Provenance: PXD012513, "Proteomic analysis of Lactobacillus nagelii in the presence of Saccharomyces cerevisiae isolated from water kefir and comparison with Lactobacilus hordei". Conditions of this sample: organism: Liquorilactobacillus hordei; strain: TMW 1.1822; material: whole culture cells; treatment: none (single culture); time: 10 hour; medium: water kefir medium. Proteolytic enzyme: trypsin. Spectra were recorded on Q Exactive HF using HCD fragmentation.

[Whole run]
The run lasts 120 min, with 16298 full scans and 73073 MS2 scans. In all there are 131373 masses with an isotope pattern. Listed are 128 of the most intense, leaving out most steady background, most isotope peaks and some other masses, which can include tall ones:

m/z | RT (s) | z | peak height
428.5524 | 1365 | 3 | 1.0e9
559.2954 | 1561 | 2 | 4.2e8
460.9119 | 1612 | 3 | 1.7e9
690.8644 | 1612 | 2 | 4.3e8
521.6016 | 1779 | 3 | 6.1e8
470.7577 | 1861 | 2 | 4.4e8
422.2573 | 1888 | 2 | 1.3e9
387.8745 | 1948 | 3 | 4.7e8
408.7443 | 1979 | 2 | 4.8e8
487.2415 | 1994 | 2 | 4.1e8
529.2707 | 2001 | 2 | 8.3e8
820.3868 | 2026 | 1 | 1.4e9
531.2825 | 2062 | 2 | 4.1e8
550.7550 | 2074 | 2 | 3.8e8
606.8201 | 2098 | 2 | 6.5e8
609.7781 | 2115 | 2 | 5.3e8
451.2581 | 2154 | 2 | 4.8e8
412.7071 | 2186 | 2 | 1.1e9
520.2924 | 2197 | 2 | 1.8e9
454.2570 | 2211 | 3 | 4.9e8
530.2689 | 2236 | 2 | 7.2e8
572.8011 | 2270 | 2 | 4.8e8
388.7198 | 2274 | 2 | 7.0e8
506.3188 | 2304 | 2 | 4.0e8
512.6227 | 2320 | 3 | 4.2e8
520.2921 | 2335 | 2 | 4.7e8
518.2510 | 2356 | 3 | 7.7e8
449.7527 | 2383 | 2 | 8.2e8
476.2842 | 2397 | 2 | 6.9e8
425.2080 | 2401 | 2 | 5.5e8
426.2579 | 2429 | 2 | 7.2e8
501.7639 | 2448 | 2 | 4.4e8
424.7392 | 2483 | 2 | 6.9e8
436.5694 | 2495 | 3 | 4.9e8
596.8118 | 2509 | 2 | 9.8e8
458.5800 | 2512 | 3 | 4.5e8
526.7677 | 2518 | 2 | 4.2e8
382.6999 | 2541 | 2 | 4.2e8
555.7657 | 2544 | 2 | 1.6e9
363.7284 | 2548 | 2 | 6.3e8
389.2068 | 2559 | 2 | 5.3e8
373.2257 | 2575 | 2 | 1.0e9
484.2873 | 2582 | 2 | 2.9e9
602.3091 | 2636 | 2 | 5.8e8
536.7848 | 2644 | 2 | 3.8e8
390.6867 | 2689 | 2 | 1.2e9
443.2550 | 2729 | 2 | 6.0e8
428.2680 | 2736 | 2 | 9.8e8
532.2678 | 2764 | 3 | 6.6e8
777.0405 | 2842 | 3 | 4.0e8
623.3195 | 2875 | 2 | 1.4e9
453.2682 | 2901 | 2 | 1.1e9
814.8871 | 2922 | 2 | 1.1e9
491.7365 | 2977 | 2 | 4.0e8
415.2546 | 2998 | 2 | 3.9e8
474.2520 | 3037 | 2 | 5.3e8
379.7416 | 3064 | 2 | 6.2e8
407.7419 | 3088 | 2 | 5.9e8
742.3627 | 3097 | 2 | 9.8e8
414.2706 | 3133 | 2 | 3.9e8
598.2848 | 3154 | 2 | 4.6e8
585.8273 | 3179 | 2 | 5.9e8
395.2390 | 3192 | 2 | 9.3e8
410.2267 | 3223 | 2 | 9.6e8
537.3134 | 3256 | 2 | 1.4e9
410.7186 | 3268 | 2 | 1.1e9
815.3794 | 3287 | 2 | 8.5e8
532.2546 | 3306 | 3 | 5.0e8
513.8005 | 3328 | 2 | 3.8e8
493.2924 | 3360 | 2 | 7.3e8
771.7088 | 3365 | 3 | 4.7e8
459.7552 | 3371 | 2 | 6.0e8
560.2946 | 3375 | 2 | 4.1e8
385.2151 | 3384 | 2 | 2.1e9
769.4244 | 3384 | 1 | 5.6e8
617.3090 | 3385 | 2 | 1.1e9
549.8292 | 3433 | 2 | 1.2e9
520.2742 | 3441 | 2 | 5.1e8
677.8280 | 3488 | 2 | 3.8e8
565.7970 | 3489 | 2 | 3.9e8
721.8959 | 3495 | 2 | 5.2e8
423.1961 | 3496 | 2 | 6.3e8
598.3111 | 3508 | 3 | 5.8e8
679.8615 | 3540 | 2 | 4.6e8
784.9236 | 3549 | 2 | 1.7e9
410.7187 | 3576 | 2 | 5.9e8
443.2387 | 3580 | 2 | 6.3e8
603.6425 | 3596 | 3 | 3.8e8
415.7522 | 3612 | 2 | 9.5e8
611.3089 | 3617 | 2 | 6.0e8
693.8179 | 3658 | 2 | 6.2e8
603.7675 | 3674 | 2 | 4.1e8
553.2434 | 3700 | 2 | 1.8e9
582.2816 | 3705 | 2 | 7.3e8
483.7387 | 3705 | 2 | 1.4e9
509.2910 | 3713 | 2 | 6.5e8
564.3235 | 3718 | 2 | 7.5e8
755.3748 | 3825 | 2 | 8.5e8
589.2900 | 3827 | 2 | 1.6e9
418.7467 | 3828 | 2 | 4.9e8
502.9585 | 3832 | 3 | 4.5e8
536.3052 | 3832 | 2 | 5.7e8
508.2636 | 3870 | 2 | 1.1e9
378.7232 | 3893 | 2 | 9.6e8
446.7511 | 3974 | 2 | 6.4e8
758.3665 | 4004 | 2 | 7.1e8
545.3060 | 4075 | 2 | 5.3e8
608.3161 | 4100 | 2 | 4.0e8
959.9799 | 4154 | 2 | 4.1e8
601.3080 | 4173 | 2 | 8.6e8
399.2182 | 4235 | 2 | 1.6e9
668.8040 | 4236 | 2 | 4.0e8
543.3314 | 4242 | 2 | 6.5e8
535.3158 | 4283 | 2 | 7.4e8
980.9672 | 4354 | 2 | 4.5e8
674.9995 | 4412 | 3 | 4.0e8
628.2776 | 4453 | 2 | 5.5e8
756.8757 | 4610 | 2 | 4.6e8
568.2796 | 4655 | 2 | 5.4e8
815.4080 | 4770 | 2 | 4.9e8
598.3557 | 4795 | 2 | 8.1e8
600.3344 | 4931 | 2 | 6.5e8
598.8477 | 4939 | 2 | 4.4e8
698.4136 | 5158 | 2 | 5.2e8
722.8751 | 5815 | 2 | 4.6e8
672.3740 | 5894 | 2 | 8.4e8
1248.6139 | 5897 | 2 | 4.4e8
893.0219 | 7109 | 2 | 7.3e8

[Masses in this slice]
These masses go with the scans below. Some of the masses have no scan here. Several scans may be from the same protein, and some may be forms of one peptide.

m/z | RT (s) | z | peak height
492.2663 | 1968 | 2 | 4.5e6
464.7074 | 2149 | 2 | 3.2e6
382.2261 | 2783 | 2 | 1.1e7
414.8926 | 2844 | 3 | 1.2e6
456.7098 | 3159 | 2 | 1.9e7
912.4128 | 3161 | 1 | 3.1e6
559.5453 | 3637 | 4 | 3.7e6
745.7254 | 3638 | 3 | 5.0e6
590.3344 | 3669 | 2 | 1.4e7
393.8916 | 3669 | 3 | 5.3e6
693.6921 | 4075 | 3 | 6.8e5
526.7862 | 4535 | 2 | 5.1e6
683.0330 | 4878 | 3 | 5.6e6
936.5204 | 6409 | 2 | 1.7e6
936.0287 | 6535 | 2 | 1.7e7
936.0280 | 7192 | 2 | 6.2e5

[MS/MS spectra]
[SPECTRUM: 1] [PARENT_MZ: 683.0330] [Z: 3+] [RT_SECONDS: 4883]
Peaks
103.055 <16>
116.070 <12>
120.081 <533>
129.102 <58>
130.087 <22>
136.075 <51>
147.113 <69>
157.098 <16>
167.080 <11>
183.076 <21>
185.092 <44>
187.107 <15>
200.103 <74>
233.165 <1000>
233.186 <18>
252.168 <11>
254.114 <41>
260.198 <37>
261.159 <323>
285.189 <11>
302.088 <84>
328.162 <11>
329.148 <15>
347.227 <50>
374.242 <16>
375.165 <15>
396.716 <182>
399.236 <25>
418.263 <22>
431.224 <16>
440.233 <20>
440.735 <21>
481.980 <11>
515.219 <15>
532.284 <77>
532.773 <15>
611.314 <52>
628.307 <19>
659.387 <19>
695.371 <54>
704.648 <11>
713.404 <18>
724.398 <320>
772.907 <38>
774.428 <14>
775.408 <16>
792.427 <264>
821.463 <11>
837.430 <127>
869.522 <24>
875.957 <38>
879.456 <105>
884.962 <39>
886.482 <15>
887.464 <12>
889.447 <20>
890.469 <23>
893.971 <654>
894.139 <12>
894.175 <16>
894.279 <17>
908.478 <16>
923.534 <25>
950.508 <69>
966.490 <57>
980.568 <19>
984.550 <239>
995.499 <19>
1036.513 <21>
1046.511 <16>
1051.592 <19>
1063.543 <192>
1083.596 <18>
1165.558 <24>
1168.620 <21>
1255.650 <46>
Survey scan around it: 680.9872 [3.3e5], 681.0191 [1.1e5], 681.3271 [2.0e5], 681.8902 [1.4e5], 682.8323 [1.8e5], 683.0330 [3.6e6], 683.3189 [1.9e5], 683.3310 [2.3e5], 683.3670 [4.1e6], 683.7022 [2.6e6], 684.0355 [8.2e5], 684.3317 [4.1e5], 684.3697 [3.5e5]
Peptide: FILERPLDPSSPYNASIK
How sure: 0.99
From: Cysteine desulfurase (BSQ49_07410, A0A3S6QPR5, Liquorilactobacillus hordei)
Matched peaks: 120.08: imm(F), 129.10: y1-H2O, 130.09: y1-NH3, 136.08: imm(Y), 147.11: y1, 157.10: internal PS-CO, 167.08: internal PS-H2O, 185.09: internal PS, 233.17: a2, 260.20: y2, 261.16: b2, 347.23: y3, 374.24: b3, 375.17: internal PYN, 396.72: y7^2, 399.24: internal LER, 418.26: y4, 431.22: y8-H2O^2, 440.23: y8^2, 440.74: y8^2+i, 659.39: b5, 695.37: y6, 772.91: y14^2, 775.41: y7-NH3, 792.43: y7, 837.43: y15^2, 869.52: b7, 879.46: y8, 884.96: y16-H2O^2, 893.97: y16^2, 950.51: y17^2, 966.49: y9, 984.55: b8, 1046.51: y10-NH3, 1063.54: y10

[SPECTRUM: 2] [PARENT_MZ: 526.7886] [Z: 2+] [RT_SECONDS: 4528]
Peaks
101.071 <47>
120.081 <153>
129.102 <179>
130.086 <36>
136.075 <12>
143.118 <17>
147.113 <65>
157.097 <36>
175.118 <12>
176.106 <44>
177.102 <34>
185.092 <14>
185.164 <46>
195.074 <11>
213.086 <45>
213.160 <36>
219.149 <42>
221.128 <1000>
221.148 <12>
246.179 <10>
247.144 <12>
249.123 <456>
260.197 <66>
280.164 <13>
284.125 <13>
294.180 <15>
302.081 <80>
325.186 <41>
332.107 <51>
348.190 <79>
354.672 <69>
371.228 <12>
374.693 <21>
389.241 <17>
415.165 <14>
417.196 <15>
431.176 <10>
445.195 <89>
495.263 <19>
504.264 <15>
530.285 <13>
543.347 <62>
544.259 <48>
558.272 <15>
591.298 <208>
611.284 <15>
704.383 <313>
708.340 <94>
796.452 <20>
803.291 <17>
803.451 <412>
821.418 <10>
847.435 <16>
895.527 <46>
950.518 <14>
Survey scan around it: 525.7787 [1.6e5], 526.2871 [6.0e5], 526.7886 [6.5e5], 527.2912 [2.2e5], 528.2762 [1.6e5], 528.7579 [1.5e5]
Peptide: TFVLSDEIK as its M+1 isotope
How sure: 0.99
From: Cysteine desulfurase (BSQ49_07410, A0A3S6QPR5, Liquorilactobacillus hordei)
Matched peaks: 120.08: imm(F), 129.10: y1-H2O, 130.09: y1-NH3, 147.11: y1, 185.16: internal VL-CO, 213.16: internal VL, 219.15: internal FV-CO, 221.13: a2, 247.14: internal FV, 249.12: b2, 260.20: y2, 332.11: internal SDE, 348.19: b3, 371.23: y3-H2O, 389.24: y3, 445.20: internal LSDE, 504.26: y4, 591.30: y5, 704.38: y6, 803.45: y7, 950.52: y8

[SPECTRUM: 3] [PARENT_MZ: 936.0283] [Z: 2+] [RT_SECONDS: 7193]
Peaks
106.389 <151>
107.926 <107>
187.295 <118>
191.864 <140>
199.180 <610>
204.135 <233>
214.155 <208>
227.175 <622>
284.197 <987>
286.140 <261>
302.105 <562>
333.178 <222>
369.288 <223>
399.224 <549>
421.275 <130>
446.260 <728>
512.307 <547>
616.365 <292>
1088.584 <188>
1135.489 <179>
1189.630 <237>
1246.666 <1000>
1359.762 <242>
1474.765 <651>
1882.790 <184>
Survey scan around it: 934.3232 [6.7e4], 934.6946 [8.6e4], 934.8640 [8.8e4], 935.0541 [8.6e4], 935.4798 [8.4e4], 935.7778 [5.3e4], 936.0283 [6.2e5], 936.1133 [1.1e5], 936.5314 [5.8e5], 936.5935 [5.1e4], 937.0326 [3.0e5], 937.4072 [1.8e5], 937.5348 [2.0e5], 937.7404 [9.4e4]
Peptide: IIGIDLGTTNSAVAVLEGK
How sure: 0.99
From: Chaperone protein DnaK (dnaK, A0A3Q8CM07, Liquorilactobacillus hordei)
Matched peaks: 199.18: a2, 204.14: y2, 227.18: b2, 284.20: b3, 286.14: internal GID, 333.18: y3, 399.22: internal IGID, 446.26: y4, 512.31: b5, 616.37: y6, 1088.58: y11, 1189.63: y12, 1246.67: y13, 1359.76: y14, 1474.77: y15

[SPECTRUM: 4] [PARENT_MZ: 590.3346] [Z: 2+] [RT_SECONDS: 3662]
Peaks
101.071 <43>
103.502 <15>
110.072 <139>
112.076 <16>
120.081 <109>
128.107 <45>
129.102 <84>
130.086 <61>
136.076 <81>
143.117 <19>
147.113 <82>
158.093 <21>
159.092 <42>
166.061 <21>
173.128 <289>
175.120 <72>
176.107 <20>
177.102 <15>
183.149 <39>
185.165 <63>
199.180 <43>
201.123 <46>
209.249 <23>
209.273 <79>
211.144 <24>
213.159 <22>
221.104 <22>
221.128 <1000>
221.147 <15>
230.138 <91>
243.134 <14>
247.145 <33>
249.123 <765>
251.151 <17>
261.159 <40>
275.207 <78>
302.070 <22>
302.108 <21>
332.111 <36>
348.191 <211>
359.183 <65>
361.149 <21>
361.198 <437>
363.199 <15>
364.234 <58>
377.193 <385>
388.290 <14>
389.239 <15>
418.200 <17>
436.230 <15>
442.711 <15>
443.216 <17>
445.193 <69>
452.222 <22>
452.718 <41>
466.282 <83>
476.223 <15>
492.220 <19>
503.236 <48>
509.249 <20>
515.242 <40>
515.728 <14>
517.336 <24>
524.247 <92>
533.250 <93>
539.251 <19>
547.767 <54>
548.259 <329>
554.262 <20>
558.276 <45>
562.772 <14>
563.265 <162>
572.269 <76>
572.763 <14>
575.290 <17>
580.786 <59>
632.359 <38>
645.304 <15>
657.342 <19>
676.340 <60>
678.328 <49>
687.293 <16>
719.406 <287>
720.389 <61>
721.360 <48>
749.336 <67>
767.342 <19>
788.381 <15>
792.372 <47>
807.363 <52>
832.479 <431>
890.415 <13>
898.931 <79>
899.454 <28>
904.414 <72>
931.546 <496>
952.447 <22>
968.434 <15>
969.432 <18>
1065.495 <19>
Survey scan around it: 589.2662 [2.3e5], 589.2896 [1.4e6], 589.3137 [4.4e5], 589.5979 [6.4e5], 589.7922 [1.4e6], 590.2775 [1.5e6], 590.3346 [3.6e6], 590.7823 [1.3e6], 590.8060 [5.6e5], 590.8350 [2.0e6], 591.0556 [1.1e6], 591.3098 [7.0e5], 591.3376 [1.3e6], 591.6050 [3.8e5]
Peptide: TFVLSDEIKK
How sure: 0.99
From: Cysteine desulfurase (BSQ49_07410, A0A3S6QPR5, Liquorilactobacillus hordei)
Matched peaks: 120.08: imm(F), 129.10: y1-H2O, 130.09: y1-NH3, 147.11: y1, 173.13: internal LS-CO, 185.17: internal VL-CO, 201.12: internal LS, 213.16: internal VL, 221.13: a2, 243.13: internal EI, 247.15: internal FV, 249.12: b2, 275.21: y2, 332.11: internal SDE, 348.19: b3, 388.29: y3, 445.19: internal LSDE, 466.28: y8^2, 517.34: y4, 632.36: y5, 719.41: y6, 792.37: b7, 832.48: y7, 931.55: y8

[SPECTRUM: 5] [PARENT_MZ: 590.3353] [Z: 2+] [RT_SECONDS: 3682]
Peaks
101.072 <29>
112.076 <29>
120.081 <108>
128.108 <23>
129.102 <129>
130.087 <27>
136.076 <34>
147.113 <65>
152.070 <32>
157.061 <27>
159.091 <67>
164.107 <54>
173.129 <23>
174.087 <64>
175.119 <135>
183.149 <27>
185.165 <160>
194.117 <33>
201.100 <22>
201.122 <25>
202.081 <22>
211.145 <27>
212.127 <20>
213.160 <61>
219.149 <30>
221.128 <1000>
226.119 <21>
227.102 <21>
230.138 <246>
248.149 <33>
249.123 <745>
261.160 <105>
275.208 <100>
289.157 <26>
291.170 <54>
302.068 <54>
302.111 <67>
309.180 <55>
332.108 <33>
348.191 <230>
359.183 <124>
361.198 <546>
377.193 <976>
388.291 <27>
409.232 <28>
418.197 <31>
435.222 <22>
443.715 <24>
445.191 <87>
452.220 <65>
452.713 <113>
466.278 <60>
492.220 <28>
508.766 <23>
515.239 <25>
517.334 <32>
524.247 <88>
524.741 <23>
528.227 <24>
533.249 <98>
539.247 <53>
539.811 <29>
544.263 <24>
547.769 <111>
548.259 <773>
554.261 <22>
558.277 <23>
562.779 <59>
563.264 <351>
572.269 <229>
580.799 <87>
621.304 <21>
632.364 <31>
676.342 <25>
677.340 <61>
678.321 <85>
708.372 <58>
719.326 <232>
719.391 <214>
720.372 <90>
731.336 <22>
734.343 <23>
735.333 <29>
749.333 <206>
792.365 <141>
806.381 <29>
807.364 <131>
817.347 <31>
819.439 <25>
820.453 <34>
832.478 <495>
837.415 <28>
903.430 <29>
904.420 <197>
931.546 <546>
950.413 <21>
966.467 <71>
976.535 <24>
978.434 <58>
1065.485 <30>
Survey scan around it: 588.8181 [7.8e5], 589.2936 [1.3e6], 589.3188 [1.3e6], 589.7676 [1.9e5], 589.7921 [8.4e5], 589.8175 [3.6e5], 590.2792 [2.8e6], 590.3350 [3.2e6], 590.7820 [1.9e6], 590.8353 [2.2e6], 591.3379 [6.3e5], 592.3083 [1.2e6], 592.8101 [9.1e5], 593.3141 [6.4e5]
The same precursor as scan 4 and at about the same time. Shared peaks include that scan's y2, y3, y4, y5, y6, y7, y8 and y8^2.
Peptide: TFVLSDEIKK
How sure: 0.99
From: Cysteine desulfurase (BSQ49_07410, A0A3S6QPR5, Liquorilactobacillus hordei)
Matched peaks: 120.08: imm(F), 129.10: y1-H2O, 130.09: y1-NH3, 147.11: y1, 221.13: a2, 249.12: b2, 275.21: y2, 332.11: internal SDE, 348.19: b3, 388.29: y3, 445.19: internal LSDE, 466.28: y8^2, 508.77: b9-NH3^2, 517.33: y4, 539.81: y9^2, 632.36: y5, 719.39: y6, 832.48: y7, 931.55: y8

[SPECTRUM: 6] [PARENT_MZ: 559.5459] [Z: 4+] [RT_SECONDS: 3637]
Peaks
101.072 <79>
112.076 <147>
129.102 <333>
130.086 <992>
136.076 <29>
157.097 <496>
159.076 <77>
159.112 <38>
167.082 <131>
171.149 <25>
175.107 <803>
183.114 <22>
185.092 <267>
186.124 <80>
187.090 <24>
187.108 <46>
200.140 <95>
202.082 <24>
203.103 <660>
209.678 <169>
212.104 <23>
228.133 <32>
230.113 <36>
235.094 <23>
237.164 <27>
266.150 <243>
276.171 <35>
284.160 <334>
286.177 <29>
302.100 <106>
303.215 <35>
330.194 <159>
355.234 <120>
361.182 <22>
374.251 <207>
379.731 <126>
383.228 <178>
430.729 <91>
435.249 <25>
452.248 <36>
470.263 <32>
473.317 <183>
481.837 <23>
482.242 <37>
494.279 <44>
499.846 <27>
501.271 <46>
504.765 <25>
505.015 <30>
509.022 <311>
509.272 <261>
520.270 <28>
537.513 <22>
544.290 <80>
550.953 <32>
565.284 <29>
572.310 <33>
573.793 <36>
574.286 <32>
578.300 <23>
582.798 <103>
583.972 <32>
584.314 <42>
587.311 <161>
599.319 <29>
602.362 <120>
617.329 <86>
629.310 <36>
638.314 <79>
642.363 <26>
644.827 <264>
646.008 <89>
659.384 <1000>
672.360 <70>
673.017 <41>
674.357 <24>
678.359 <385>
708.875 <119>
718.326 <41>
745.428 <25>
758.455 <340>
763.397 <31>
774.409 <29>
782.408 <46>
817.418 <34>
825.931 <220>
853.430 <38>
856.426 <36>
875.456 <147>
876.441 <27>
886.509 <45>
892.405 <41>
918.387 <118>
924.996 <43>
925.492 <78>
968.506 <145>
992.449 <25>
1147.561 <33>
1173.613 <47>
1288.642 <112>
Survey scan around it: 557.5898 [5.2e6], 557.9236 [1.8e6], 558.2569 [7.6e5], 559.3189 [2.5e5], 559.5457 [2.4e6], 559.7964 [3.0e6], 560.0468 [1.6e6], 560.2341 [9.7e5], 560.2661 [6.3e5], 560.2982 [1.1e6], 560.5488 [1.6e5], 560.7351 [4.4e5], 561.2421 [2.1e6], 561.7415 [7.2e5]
Peptide: TTPSVVSFKN(+0.98)GETQVGEVAKR
How sure: 0.99
From: Chaperone protein DnaK (dnaK, A0A3Q8CM07, Liquorilactobacillus hordei)
Matched peaks: 101.07: imm(Q), 129.10: internal VG-CO, 157.10: internal VG, 159.11: internal SV-CO, 175.11: a2, 185.09: b2-H2O, 187.11: internal SV, 200.14: internal AK, 203.10: b2, 212.10: internal TQ-H2O, 228.13: internal QV, 230.11: internal TQ, 237.16: y4^2, 266.15: internal PSV-H2O, 276.17: internal FK, 284.16: internal PSV, 286.18: internal SVV, 302.10: internal N(+0.98)GE, 303.22: y2, 330.19: y6^2, 374.25: y3, 379.73: y7^2, 383.23: internal PSVV, 435.25: y8-NH3^2, 470.26: internal PSVVS, 473.32: y4, 494.28: y9^2, 509.02: y19^4, 509.27: y19^4+i, 550.95: y15^3, 578.30: y11-H2O^2, 583.97: y16^3, 587.31: y11^2, 602.36: y5, 617.33: internal PSVVSF, 642.36: y6-NH3, 644.83: y12^2, 646.01: y18^3, 659.38: y6, 672.36: b7, 678.36: y19^3, 708.88: y13^2, 758.46: y7, 782.41: y14^2, 817.42: b16^2, 825.93: y15^2, 875.46: y16^2, 886.51: y8, 925.00: y17^2, 925.49: y17^2+i, 968.51: y18^2, 1173.61: y11, 1288.64: y12

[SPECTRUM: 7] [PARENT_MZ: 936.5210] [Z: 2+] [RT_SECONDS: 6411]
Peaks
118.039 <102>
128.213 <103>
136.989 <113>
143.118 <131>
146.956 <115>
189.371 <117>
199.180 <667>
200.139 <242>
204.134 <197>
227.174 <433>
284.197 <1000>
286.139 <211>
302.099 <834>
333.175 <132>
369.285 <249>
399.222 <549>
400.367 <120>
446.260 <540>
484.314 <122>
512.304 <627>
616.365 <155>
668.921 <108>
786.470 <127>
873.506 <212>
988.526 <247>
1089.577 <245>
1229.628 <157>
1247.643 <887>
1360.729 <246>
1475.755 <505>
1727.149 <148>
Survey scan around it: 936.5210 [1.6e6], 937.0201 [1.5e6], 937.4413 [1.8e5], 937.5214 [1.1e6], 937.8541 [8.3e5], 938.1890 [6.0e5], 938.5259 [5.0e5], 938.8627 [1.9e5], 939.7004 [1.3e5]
Relative to scan 3, the neutral mass is about 0.99 Da heavier. Shared peaks include scan 3's b2, b3, b5, y2, y3, y4 and y6. Moved by the same mass: scan 3's y11 to 1089.58, y13 to 1247.64, y14 to 1360.73, y15 to 1475.76.
Peptide: IIGIDLGTTN(+0.98)SAVAVLEGK
How sure: 0.99
From: Chaperone protein DnaK (dnaK, A0A3Q8CM07, Liquorilactobacillus hordei)
Matched peaks: 199.18: a2, 204.13: y2, 227.17: b2, 284.20: b3, 286.14: internal GID, 333.18: y3, 399.22: internal IGID, 446.26: y4, 484.31: a5, 512.30: b5, 616.37: y6, 786.47: y8, 873.51: y9, 988.53: y10, 1089.58: y11, 1229.63: y13-H2O, 1247.64: y13, 1360.73: y14, 1475.76: y15

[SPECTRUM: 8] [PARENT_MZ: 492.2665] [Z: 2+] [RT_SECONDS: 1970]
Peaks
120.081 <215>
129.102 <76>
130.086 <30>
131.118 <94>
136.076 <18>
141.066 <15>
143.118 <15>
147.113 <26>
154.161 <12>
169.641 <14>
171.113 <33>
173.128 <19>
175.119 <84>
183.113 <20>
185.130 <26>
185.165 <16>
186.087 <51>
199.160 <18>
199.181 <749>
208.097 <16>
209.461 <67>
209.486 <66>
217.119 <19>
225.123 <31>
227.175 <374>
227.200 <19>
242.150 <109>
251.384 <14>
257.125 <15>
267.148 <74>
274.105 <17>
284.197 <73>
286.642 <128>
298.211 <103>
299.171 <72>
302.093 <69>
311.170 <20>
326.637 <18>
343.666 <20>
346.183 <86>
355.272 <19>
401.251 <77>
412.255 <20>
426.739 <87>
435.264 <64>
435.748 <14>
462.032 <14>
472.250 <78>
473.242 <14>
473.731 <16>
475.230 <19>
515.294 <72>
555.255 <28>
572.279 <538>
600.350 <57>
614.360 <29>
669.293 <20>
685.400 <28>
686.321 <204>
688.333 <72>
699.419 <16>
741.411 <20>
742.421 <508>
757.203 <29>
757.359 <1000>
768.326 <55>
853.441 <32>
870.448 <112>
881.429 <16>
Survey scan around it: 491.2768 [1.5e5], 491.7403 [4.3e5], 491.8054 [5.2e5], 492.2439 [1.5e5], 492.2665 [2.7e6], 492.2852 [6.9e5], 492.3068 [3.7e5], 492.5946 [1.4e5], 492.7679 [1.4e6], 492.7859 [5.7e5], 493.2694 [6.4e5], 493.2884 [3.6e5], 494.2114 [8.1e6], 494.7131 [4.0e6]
Peptide: IIANPEGNR
How sure: 0.99
From: Chaperone protein DnaK (dnaK, A0A3Q8CM07, Liquorilactobacillus hordei)
Matched peaks: 175.12: y1, 185.13: internal IA, 186.09: internal AN, 199.18: a2, 227.18: b2, 286.64: y5^2, 298.21: b3, 299.17: internal IAN, 343.67: y6^2, 346.18: y3, 412.26: b4, 475.23: y4, 555.26: y5-NH3, 572.28: y5, 669.29: y6-NH3, 686.32: y6, 757.36: y7, 870.45: y8

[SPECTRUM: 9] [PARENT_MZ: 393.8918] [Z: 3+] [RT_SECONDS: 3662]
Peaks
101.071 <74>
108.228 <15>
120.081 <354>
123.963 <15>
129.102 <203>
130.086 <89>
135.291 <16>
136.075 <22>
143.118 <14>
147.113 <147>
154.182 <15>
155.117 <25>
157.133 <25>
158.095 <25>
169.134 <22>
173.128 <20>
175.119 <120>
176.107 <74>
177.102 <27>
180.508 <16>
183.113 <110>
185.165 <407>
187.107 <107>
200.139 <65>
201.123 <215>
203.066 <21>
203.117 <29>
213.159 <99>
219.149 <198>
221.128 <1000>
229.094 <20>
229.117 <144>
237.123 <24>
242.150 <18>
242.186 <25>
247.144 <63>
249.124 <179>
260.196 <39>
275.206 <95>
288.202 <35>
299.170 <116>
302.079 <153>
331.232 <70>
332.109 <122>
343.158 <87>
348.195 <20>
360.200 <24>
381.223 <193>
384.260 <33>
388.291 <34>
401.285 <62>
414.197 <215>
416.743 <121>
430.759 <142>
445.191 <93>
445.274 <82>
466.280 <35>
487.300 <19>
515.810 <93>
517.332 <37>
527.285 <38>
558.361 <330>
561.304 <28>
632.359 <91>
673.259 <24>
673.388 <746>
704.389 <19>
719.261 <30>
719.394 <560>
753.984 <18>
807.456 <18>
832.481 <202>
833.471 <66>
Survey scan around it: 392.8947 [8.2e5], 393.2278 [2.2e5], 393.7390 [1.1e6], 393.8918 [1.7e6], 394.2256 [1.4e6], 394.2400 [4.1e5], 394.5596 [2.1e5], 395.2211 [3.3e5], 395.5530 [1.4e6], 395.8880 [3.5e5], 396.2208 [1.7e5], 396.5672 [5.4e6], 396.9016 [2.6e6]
Same neutral mass as scan 4, at another charge and at about the same time. Recurring here: that scan's y1, y2, y3, y4, y5, y6, y7 and y8^2.
Peptide: TFVLSDEIKK
How sure: 0.99
From: Cysteine desulfurase (BSQ49_07410, A0A3S6QPR5, Liquorilactobacillus hordei)
Matched peaks: 120.08: imm(F), 129.10: y1-H2O, 130.09: y1-NH3, 147.11: y1, 221.13: a2, 249.12: b2, 275.21: y2, 332.11: internal SDE, 348.20: b3, 360.20: y6^2, 388.29: y3, 416.74: y7^2, 445.19: internal LSDE, 466.28: y8^2, 517.33: y4, 632.36: y5, 719.39: y6, 832.48: y7
Likely co-fragmented peptide: IDLNAIK/2 at m/z 393.74, with 229.12: b2, 260.20: y2, 331.23: y3, 445.27: y4, 527.29: b5, 558.36: y5, 673.39: y6

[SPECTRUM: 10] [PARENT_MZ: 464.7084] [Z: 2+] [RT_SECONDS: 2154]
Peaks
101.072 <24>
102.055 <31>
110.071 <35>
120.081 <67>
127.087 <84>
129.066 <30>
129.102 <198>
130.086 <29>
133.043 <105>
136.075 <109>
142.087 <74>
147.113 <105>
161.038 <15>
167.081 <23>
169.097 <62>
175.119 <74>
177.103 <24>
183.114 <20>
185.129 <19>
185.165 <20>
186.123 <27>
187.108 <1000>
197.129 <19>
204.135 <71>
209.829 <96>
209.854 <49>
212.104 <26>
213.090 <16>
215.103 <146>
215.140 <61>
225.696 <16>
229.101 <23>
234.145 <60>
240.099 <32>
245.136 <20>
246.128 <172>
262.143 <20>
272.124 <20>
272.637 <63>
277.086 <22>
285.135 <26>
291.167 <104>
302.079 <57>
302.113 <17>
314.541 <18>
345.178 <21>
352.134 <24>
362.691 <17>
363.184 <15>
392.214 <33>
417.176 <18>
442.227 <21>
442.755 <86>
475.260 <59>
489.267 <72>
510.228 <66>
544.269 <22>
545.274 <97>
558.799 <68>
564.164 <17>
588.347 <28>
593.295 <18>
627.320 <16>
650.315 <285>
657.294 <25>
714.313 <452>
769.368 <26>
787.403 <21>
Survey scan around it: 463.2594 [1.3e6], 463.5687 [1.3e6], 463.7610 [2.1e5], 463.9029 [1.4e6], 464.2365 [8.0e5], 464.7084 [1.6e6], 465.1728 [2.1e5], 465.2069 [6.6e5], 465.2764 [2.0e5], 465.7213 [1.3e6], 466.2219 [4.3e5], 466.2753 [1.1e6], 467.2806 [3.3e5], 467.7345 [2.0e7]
Peptide: DVGFM(+15.99)ESK
How sure: 0.99
From: Cysteine desulfurase (BSQ49_07410, A0A3S6QPR5, Liquorilactobacillus hordei)
Matched peaks: 102.06: imm(E), 120.08: imm(F), 129.10: y1-H2O, 130.09: y1-NH3, 147.11: y1, 187.11: a2, 215.10: b2, 234.15: y2, 272.12: b3, 277.09: internal M(+15.99)E, 345.18: y3-H2O, 352.13: internal GFM(+15.99), 363.18: y3, 510.23: y4, 593.30: y5-CH4SO, 650.32: y6-CH4SO, 657.29: y5, 714.31: y6
Likely co-fragmented peptide: C(+57.02)LNRLENPTSGK/3 at m/z 463.57, with 204.14: y2, 291.17: y3, 392.21: y4, 489.27: y5, 544.27: b4

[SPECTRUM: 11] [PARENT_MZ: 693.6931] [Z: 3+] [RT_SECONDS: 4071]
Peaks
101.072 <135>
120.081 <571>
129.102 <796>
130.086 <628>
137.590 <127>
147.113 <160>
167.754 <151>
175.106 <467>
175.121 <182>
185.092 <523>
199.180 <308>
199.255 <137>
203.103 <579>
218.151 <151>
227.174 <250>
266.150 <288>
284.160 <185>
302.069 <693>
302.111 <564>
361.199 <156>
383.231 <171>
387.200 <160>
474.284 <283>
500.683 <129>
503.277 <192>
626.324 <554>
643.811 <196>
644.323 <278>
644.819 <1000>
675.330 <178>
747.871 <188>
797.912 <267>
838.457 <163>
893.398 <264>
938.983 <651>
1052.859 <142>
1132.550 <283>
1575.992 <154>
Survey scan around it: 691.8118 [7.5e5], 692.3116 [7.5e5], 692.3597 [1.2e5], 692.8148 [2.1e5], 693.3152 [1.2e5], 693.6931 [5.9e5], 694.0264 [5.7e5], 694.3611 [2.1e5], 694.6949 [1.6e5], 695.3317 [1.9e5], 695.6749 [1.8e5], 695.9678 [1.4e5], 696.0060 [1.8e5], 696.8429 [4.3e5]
Relative to scan 6, the neutral mass is about 156.10 Da lighter. Recurring here: scan 6's b2. Moved by the same mass, divided by the ion's charge: scan 6's y2 to 147.11 (y1 here), y3 to 218.15 (y2 here), y6 to 503.28 (y5 here), y12 to 1132.55 (y11 here), y15^2 to 747.87 (y14^2 here).
Peptide: TTPSVVSFKN(+0.98)GETQVGEVAK
How sure: 0.85
From: Chaperone protein DnaK (dnaK, A0A3Q8CM07, Liquorilactobacillus hordei)
Matched peaks: 101.07: imm(Q), 120.08: imm(F), 129.10: y1-H2O, 130.09: y1-NH3, 147.11: y1, 175.11: a2, 185.09: b2-H2O, 203.10: b2, 218.15: y2, 266.15: internal PSV-H2O, 284.16: internal PSV, 383.23: internal PSVV, 503.28: y5, 626.32: y18^3, 675.33: b13^2, 747.87: y14^2, 938.98: y18^2, 1132.55: y11

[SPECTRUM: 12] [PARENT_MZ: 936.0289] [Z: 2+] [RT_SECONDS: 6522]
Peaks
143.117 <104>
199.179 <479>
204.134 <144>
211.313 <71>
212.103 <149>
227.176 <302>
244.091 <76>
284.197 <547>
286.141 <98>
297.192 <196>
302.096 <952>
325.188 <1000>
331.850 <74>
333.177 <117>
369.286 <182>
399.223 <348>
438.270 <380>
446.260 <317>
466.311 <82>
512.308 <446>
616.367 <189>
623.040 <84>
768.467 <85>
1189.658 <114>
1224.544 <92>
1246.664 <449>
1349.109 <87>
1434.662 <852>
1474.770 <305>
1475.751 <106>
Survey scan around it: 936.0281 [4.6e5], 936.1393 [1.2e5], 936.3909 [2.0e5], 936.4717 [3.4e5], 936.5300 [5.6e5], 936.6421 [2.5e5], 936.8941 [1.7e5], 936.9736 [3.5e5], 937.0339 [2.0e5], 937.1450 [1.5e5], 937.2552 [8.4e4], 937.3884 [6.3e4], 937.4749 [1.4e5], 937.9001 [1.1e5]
The same precursor as scan 3, but 11 min earlier. Recurring here: scan 3's b3, b5, y2, y3, y4, y6, y13 and y15.
Peptide: IIGIDLGTTNSAVAVLEGK
How sure: 0.99
From: Chaperone protein DnaK (dnaK, A0A3Q8CM07, Liquorilactobacillus hordei)
Matched peaks: 199.18: a2, 204.13: y2, 227.18: b2, 284.20: b3, 286.14: internal GID, 333.18: y3, 399.22: internal IGID, 446.26: y4, 512.31: b5, 616.37: y6, 768.47: y8-H2O, 1246.66: y13, 1474.77: y15

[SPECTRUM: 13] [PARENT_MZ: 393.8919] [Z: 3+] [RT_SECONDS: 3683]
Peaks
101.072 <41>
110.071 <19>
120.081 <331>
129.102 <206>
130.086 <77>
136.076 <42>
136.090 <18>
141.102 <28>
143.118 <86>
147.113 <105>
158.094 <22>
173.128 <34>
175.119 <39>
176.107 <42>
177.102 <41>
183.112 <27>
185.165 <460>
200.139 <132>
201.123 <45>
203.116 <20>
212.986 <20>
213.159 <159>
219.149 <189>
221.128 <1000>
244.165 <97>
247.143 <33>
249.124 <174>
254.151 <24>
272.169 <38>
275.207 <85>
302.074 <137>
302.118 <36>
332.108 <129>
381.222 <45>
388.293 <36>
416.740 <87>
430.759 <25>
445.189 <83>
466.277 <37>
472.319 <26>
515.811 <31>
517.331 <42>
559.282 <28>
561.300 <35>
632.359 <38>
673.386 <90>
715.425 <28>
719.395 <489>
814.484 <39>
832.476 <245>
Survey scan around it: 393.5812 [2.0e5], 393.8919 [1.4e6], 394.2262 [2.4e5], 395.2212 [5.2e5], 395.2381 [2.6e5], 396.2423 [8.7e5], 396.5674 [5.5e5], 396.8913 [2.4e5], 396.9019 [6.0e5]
Same precursor as scan 9 and at about the same time. Recurring here: that scan's y2, y3, y4, y5, y6, y7, y7^2 and y8^2.
Peptide: TFVLSDEIKK
How sure: 0.99
From: Cysteine desulfurase (BSQ49_07410, A0A3S6QPR5, Liquorilactobacillus hordei)
Matched peaks: 120.08: imm(F), 129.10: y1-H2O, 130.09: y1-NH3, 147.11: y1, 173.13: internal LS-CO, 183.11: internal LS-H2O, 185.17: internal VL-CO, 201.12: internal LS, 213.16: internal VL, 219.15: internal FV-CO, 221.13: a2, 247.14: internal FV, 249.12: b2, 275.21: y2, 332.11: internal SDE, 388.29: y3, 416.74: y7^2, 445.19: internal LSDE, 466.28: y8^2, 517.33: y4, 632.36: y5, 719.40: y6, 832.48: y7

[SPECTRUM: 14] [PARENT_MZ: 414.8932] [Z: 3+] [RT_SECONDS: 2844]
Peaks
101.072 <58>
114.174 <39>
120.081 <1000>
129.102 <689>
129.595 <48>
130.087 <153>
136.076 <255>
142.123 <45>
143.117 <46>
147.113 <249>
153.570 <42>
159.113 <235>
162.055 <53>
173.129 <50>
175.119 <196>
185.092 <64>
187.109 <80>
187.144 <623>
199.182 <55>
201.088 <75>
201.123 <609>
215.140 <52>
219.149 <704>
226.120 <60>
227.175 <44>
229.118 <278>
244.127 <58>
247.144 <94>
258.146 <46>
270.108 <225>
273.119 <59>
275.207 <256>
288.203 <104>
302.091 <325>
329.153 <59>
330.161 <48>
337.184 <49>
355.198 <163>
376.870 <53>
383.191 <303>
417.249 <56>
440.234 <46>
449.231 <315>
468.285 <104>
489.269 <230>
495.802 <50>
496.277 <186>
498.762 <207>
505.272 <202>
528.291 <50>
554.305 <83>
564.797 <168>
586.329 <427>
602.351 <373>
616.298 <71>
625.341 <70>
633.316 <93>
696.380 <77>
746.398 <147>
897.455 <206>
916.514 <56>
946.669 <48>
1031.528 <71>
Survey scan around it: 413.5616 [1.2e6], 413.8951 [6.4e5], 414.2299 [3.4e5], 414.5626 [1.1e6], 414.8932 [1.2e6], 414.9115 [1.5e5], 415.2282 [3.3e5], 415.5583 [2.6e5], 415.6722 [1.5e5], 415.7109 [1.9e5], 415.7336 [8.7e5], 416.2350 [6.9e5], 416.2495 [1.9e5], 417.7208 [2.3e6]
Peptide: VFVSNAAHELR
How sure: 0.90
From: histidine kinase (BSQ49_04215, A0A3Q8CDJ8, Liquorilactobacillus hordei)
Matched peaks: 120.08: imm(F), 175.12: y1, 219.15: a2, 247.14: b2, 273.12: internal SNA, 288.20: y2, 417.25: y3, 449.23: y8^2, 498.76: y9^2, 554.31: y4, 625.34: y5, 696.38: y6, 897.46: y8

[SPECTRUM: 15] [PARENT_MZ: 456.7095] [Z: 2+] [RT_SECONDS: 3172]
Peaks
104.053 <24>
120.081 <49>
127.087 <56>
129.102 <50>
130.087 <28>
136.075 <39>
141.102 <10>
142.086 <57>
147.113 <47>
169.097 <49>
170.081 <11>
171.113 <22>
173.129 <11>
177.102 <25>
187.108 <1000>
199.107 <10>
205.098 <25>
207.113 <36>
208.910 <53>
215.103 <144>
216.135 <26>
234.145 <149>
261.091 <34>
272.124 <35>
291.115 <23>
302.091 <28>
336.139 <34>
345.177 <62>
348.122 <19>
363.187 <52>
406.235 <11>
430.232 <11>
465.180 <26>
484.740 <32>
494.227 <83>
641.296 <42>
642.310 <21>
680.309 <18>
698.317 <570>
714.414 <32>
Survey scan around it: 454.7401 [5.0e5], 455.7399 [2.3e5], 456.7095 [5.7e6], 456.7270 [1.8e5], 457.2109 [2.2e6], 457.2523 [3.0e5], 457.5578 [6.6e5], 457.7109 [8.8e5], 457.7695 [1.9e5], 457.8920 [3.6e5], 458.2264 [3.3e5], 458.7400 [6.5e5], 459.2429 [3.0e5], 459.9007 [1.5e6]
Compared with scan 10, this peptide measures about 16.00 Da lighter. Recurring here: scan 10's b2, b3, y1, y2 and y3. Moved by the same mass: scan 10's y4 to 494.23, y5 to 641.30, y6 to 698.32.
Peptide: DVGFMESK
How sure: 0.99
From: Cysteine desulfurase (BSQ49_07410, A0A3S6QPR5, Liquorilactobacillus hordei)
Matched peaks: 104.05: imm(M), 120.08: imm(F), 129.10: y1-H2O, 130.09: y1-NH3, 147.11: y1, 177.10: internal GF-CO, 187.11: a2, 205.10: internal GF, 215.10: b2, 216.14: y2-H2O, 234.15: y2, 261.09: internal ME, 272.12: b3, 336.14: internal GFM, 345.18: y3-H2O, 348.12: internal MES, 363.19: y3, 465.18: internal GFME, 494.23: y4, 641.30: y5, 680.31: y6-H2O, 698.32: y6

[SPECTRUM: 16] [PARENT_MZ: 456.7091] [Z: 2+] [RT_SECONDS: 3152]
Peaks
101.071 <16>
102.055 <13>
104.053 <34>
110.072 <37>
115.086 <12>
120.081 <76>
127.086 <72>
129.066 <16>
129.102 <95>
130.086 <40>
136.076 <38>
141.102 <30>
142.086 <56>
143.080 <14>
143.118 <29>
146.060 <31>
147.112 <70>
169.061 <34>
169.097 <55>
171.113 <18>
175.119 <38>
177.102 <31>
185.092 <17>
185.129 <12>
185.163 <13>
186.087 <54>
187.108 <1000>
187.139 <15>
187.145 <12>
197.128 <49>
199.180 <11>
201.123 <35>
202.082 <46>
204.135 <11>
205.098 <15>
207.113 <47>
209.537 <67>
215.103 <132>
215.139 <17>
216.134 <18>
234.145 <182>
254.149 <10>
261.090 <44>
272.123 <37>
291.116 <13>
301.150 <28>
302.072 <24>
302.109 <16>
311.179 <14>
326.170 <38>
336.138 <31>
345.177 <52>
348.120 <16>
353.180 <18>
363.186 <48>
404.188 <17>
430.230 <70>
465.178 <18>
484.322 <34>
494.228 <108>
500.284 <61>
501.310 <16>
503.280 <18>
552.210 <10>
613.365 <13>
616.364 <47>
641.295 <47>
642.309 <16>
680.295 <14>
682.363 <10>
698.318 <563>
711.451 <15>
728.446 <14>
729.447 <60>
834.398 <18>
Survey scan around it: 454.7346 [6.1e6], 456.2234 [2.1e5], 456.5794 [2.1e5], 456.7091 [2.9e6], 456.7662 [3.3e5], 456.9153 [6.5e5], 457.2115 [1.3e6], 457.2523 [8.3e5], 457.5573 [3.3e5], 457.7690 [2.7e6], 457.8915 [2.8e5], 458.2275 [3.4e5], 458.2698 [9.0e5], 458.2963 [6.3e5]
The same precursor as scan 15 and at about the same time. Recurring here: scan 15's b2, b3, y1, y2, y3, y4, y5 and y6.
Peptide: DVGFMESK
How sure: 0.99
From: Cysteine desulfurase (BSQ49_07410, A0A3S6QPR5, Liquorilactobacillus hordei)
Matched peaks: 102.06: imm(E), 104.05: imm(M), 120.08: imm(F), 129.10: y1-H2O, 130.09: y1-NH3, 147.11: y1, 177.10: internal GF-CO, 187.11: a2, 205.10: internal GF, 215.10: b2, 216.13: y2-H2O, 234.15: y2, 261.09: internal ME, 272.12: b3, 336.14: internal GFM, 345.18: y3-H2O, 348.12: internal MES, 363.19: y3, 465.18: internal GFME, 494.23: y4, 641.30: y5, 698.32: y6

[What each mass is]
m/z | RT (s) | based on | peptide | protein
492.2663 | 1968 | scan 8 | IIANPEGNR | dnaK
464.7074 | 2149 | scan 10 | DVGFM(+15.99)ESK | Cysteine desulfurase (A0A3S6QPR5)
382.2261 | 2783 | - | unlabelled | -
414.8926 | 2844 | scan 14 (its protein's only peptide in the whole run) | VFVSNAAHELR | histidine kinase (A0A3Q8CDJ8) (rests on one peptide)
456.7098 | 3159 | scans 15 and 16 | DVGFMESK | Cysteine desulfurase (A0A3S6QPR5)
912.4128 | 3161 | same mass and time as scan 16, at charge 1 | DVGFMESK | Cysteine desulfurase (A0A3S6QPR5)
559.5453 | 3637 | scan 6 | TTPSVVSFKN(+0.98)GETQVGEVAKR | dnaK
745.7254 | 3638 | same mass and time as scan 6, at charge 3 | TTPSVVSFKN(+0.98)GETQVGEVAKR | dnaK
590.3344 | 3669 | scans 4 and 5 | TFVLSDEIKK | Cysteine desulfurase (A0A3S6QPR5)
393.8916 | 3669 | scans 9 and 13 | TFVLSDEIKK | Cysteine desulfurase (A0A3S6QPR5)
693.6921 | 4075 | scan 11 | TTPSVVSFKN(+0.98)GETQVGEVAK | dnaK
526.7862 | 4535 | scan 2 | TFVLSDEIK as its M+1 isotope | Cysteine desulfurase (A0A3S6QPR5)
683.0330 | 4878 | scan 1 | FILERPLDPSSPYNASIK | Cysteine desulfurase (A0A3S6QPR5)
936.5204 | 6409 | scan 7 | IIGIDLGTTN(+0.98)SAVAVLEGK | dnaK
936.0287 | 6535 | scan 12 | IIGIDLGTTNSAVAVLEGK | dnaK
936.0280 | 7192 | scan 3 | IIGIDLGTTNSAVAVLEGK | dnaK

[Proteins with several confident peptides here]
- Scans 1, 2, 4, 5, 9, 10, 13, 15 and 16: 4 peptides of Cysteine desulfurase (BSQ49_07410, A0A3S6QPR5, Liquorilactobacillus hordei). These scans cover residues 15-24, 29-36 and 40-57 of its 113 residues.
- Scans 3, 6, 7, 8, 11 and 12: 4 peptides of Chaperone protein DnaK (dnaK, A0A3Q8CM07, Liquorilactobacillus hordei). These scans cover residues 4-22 and 26-55 of its 615 residues.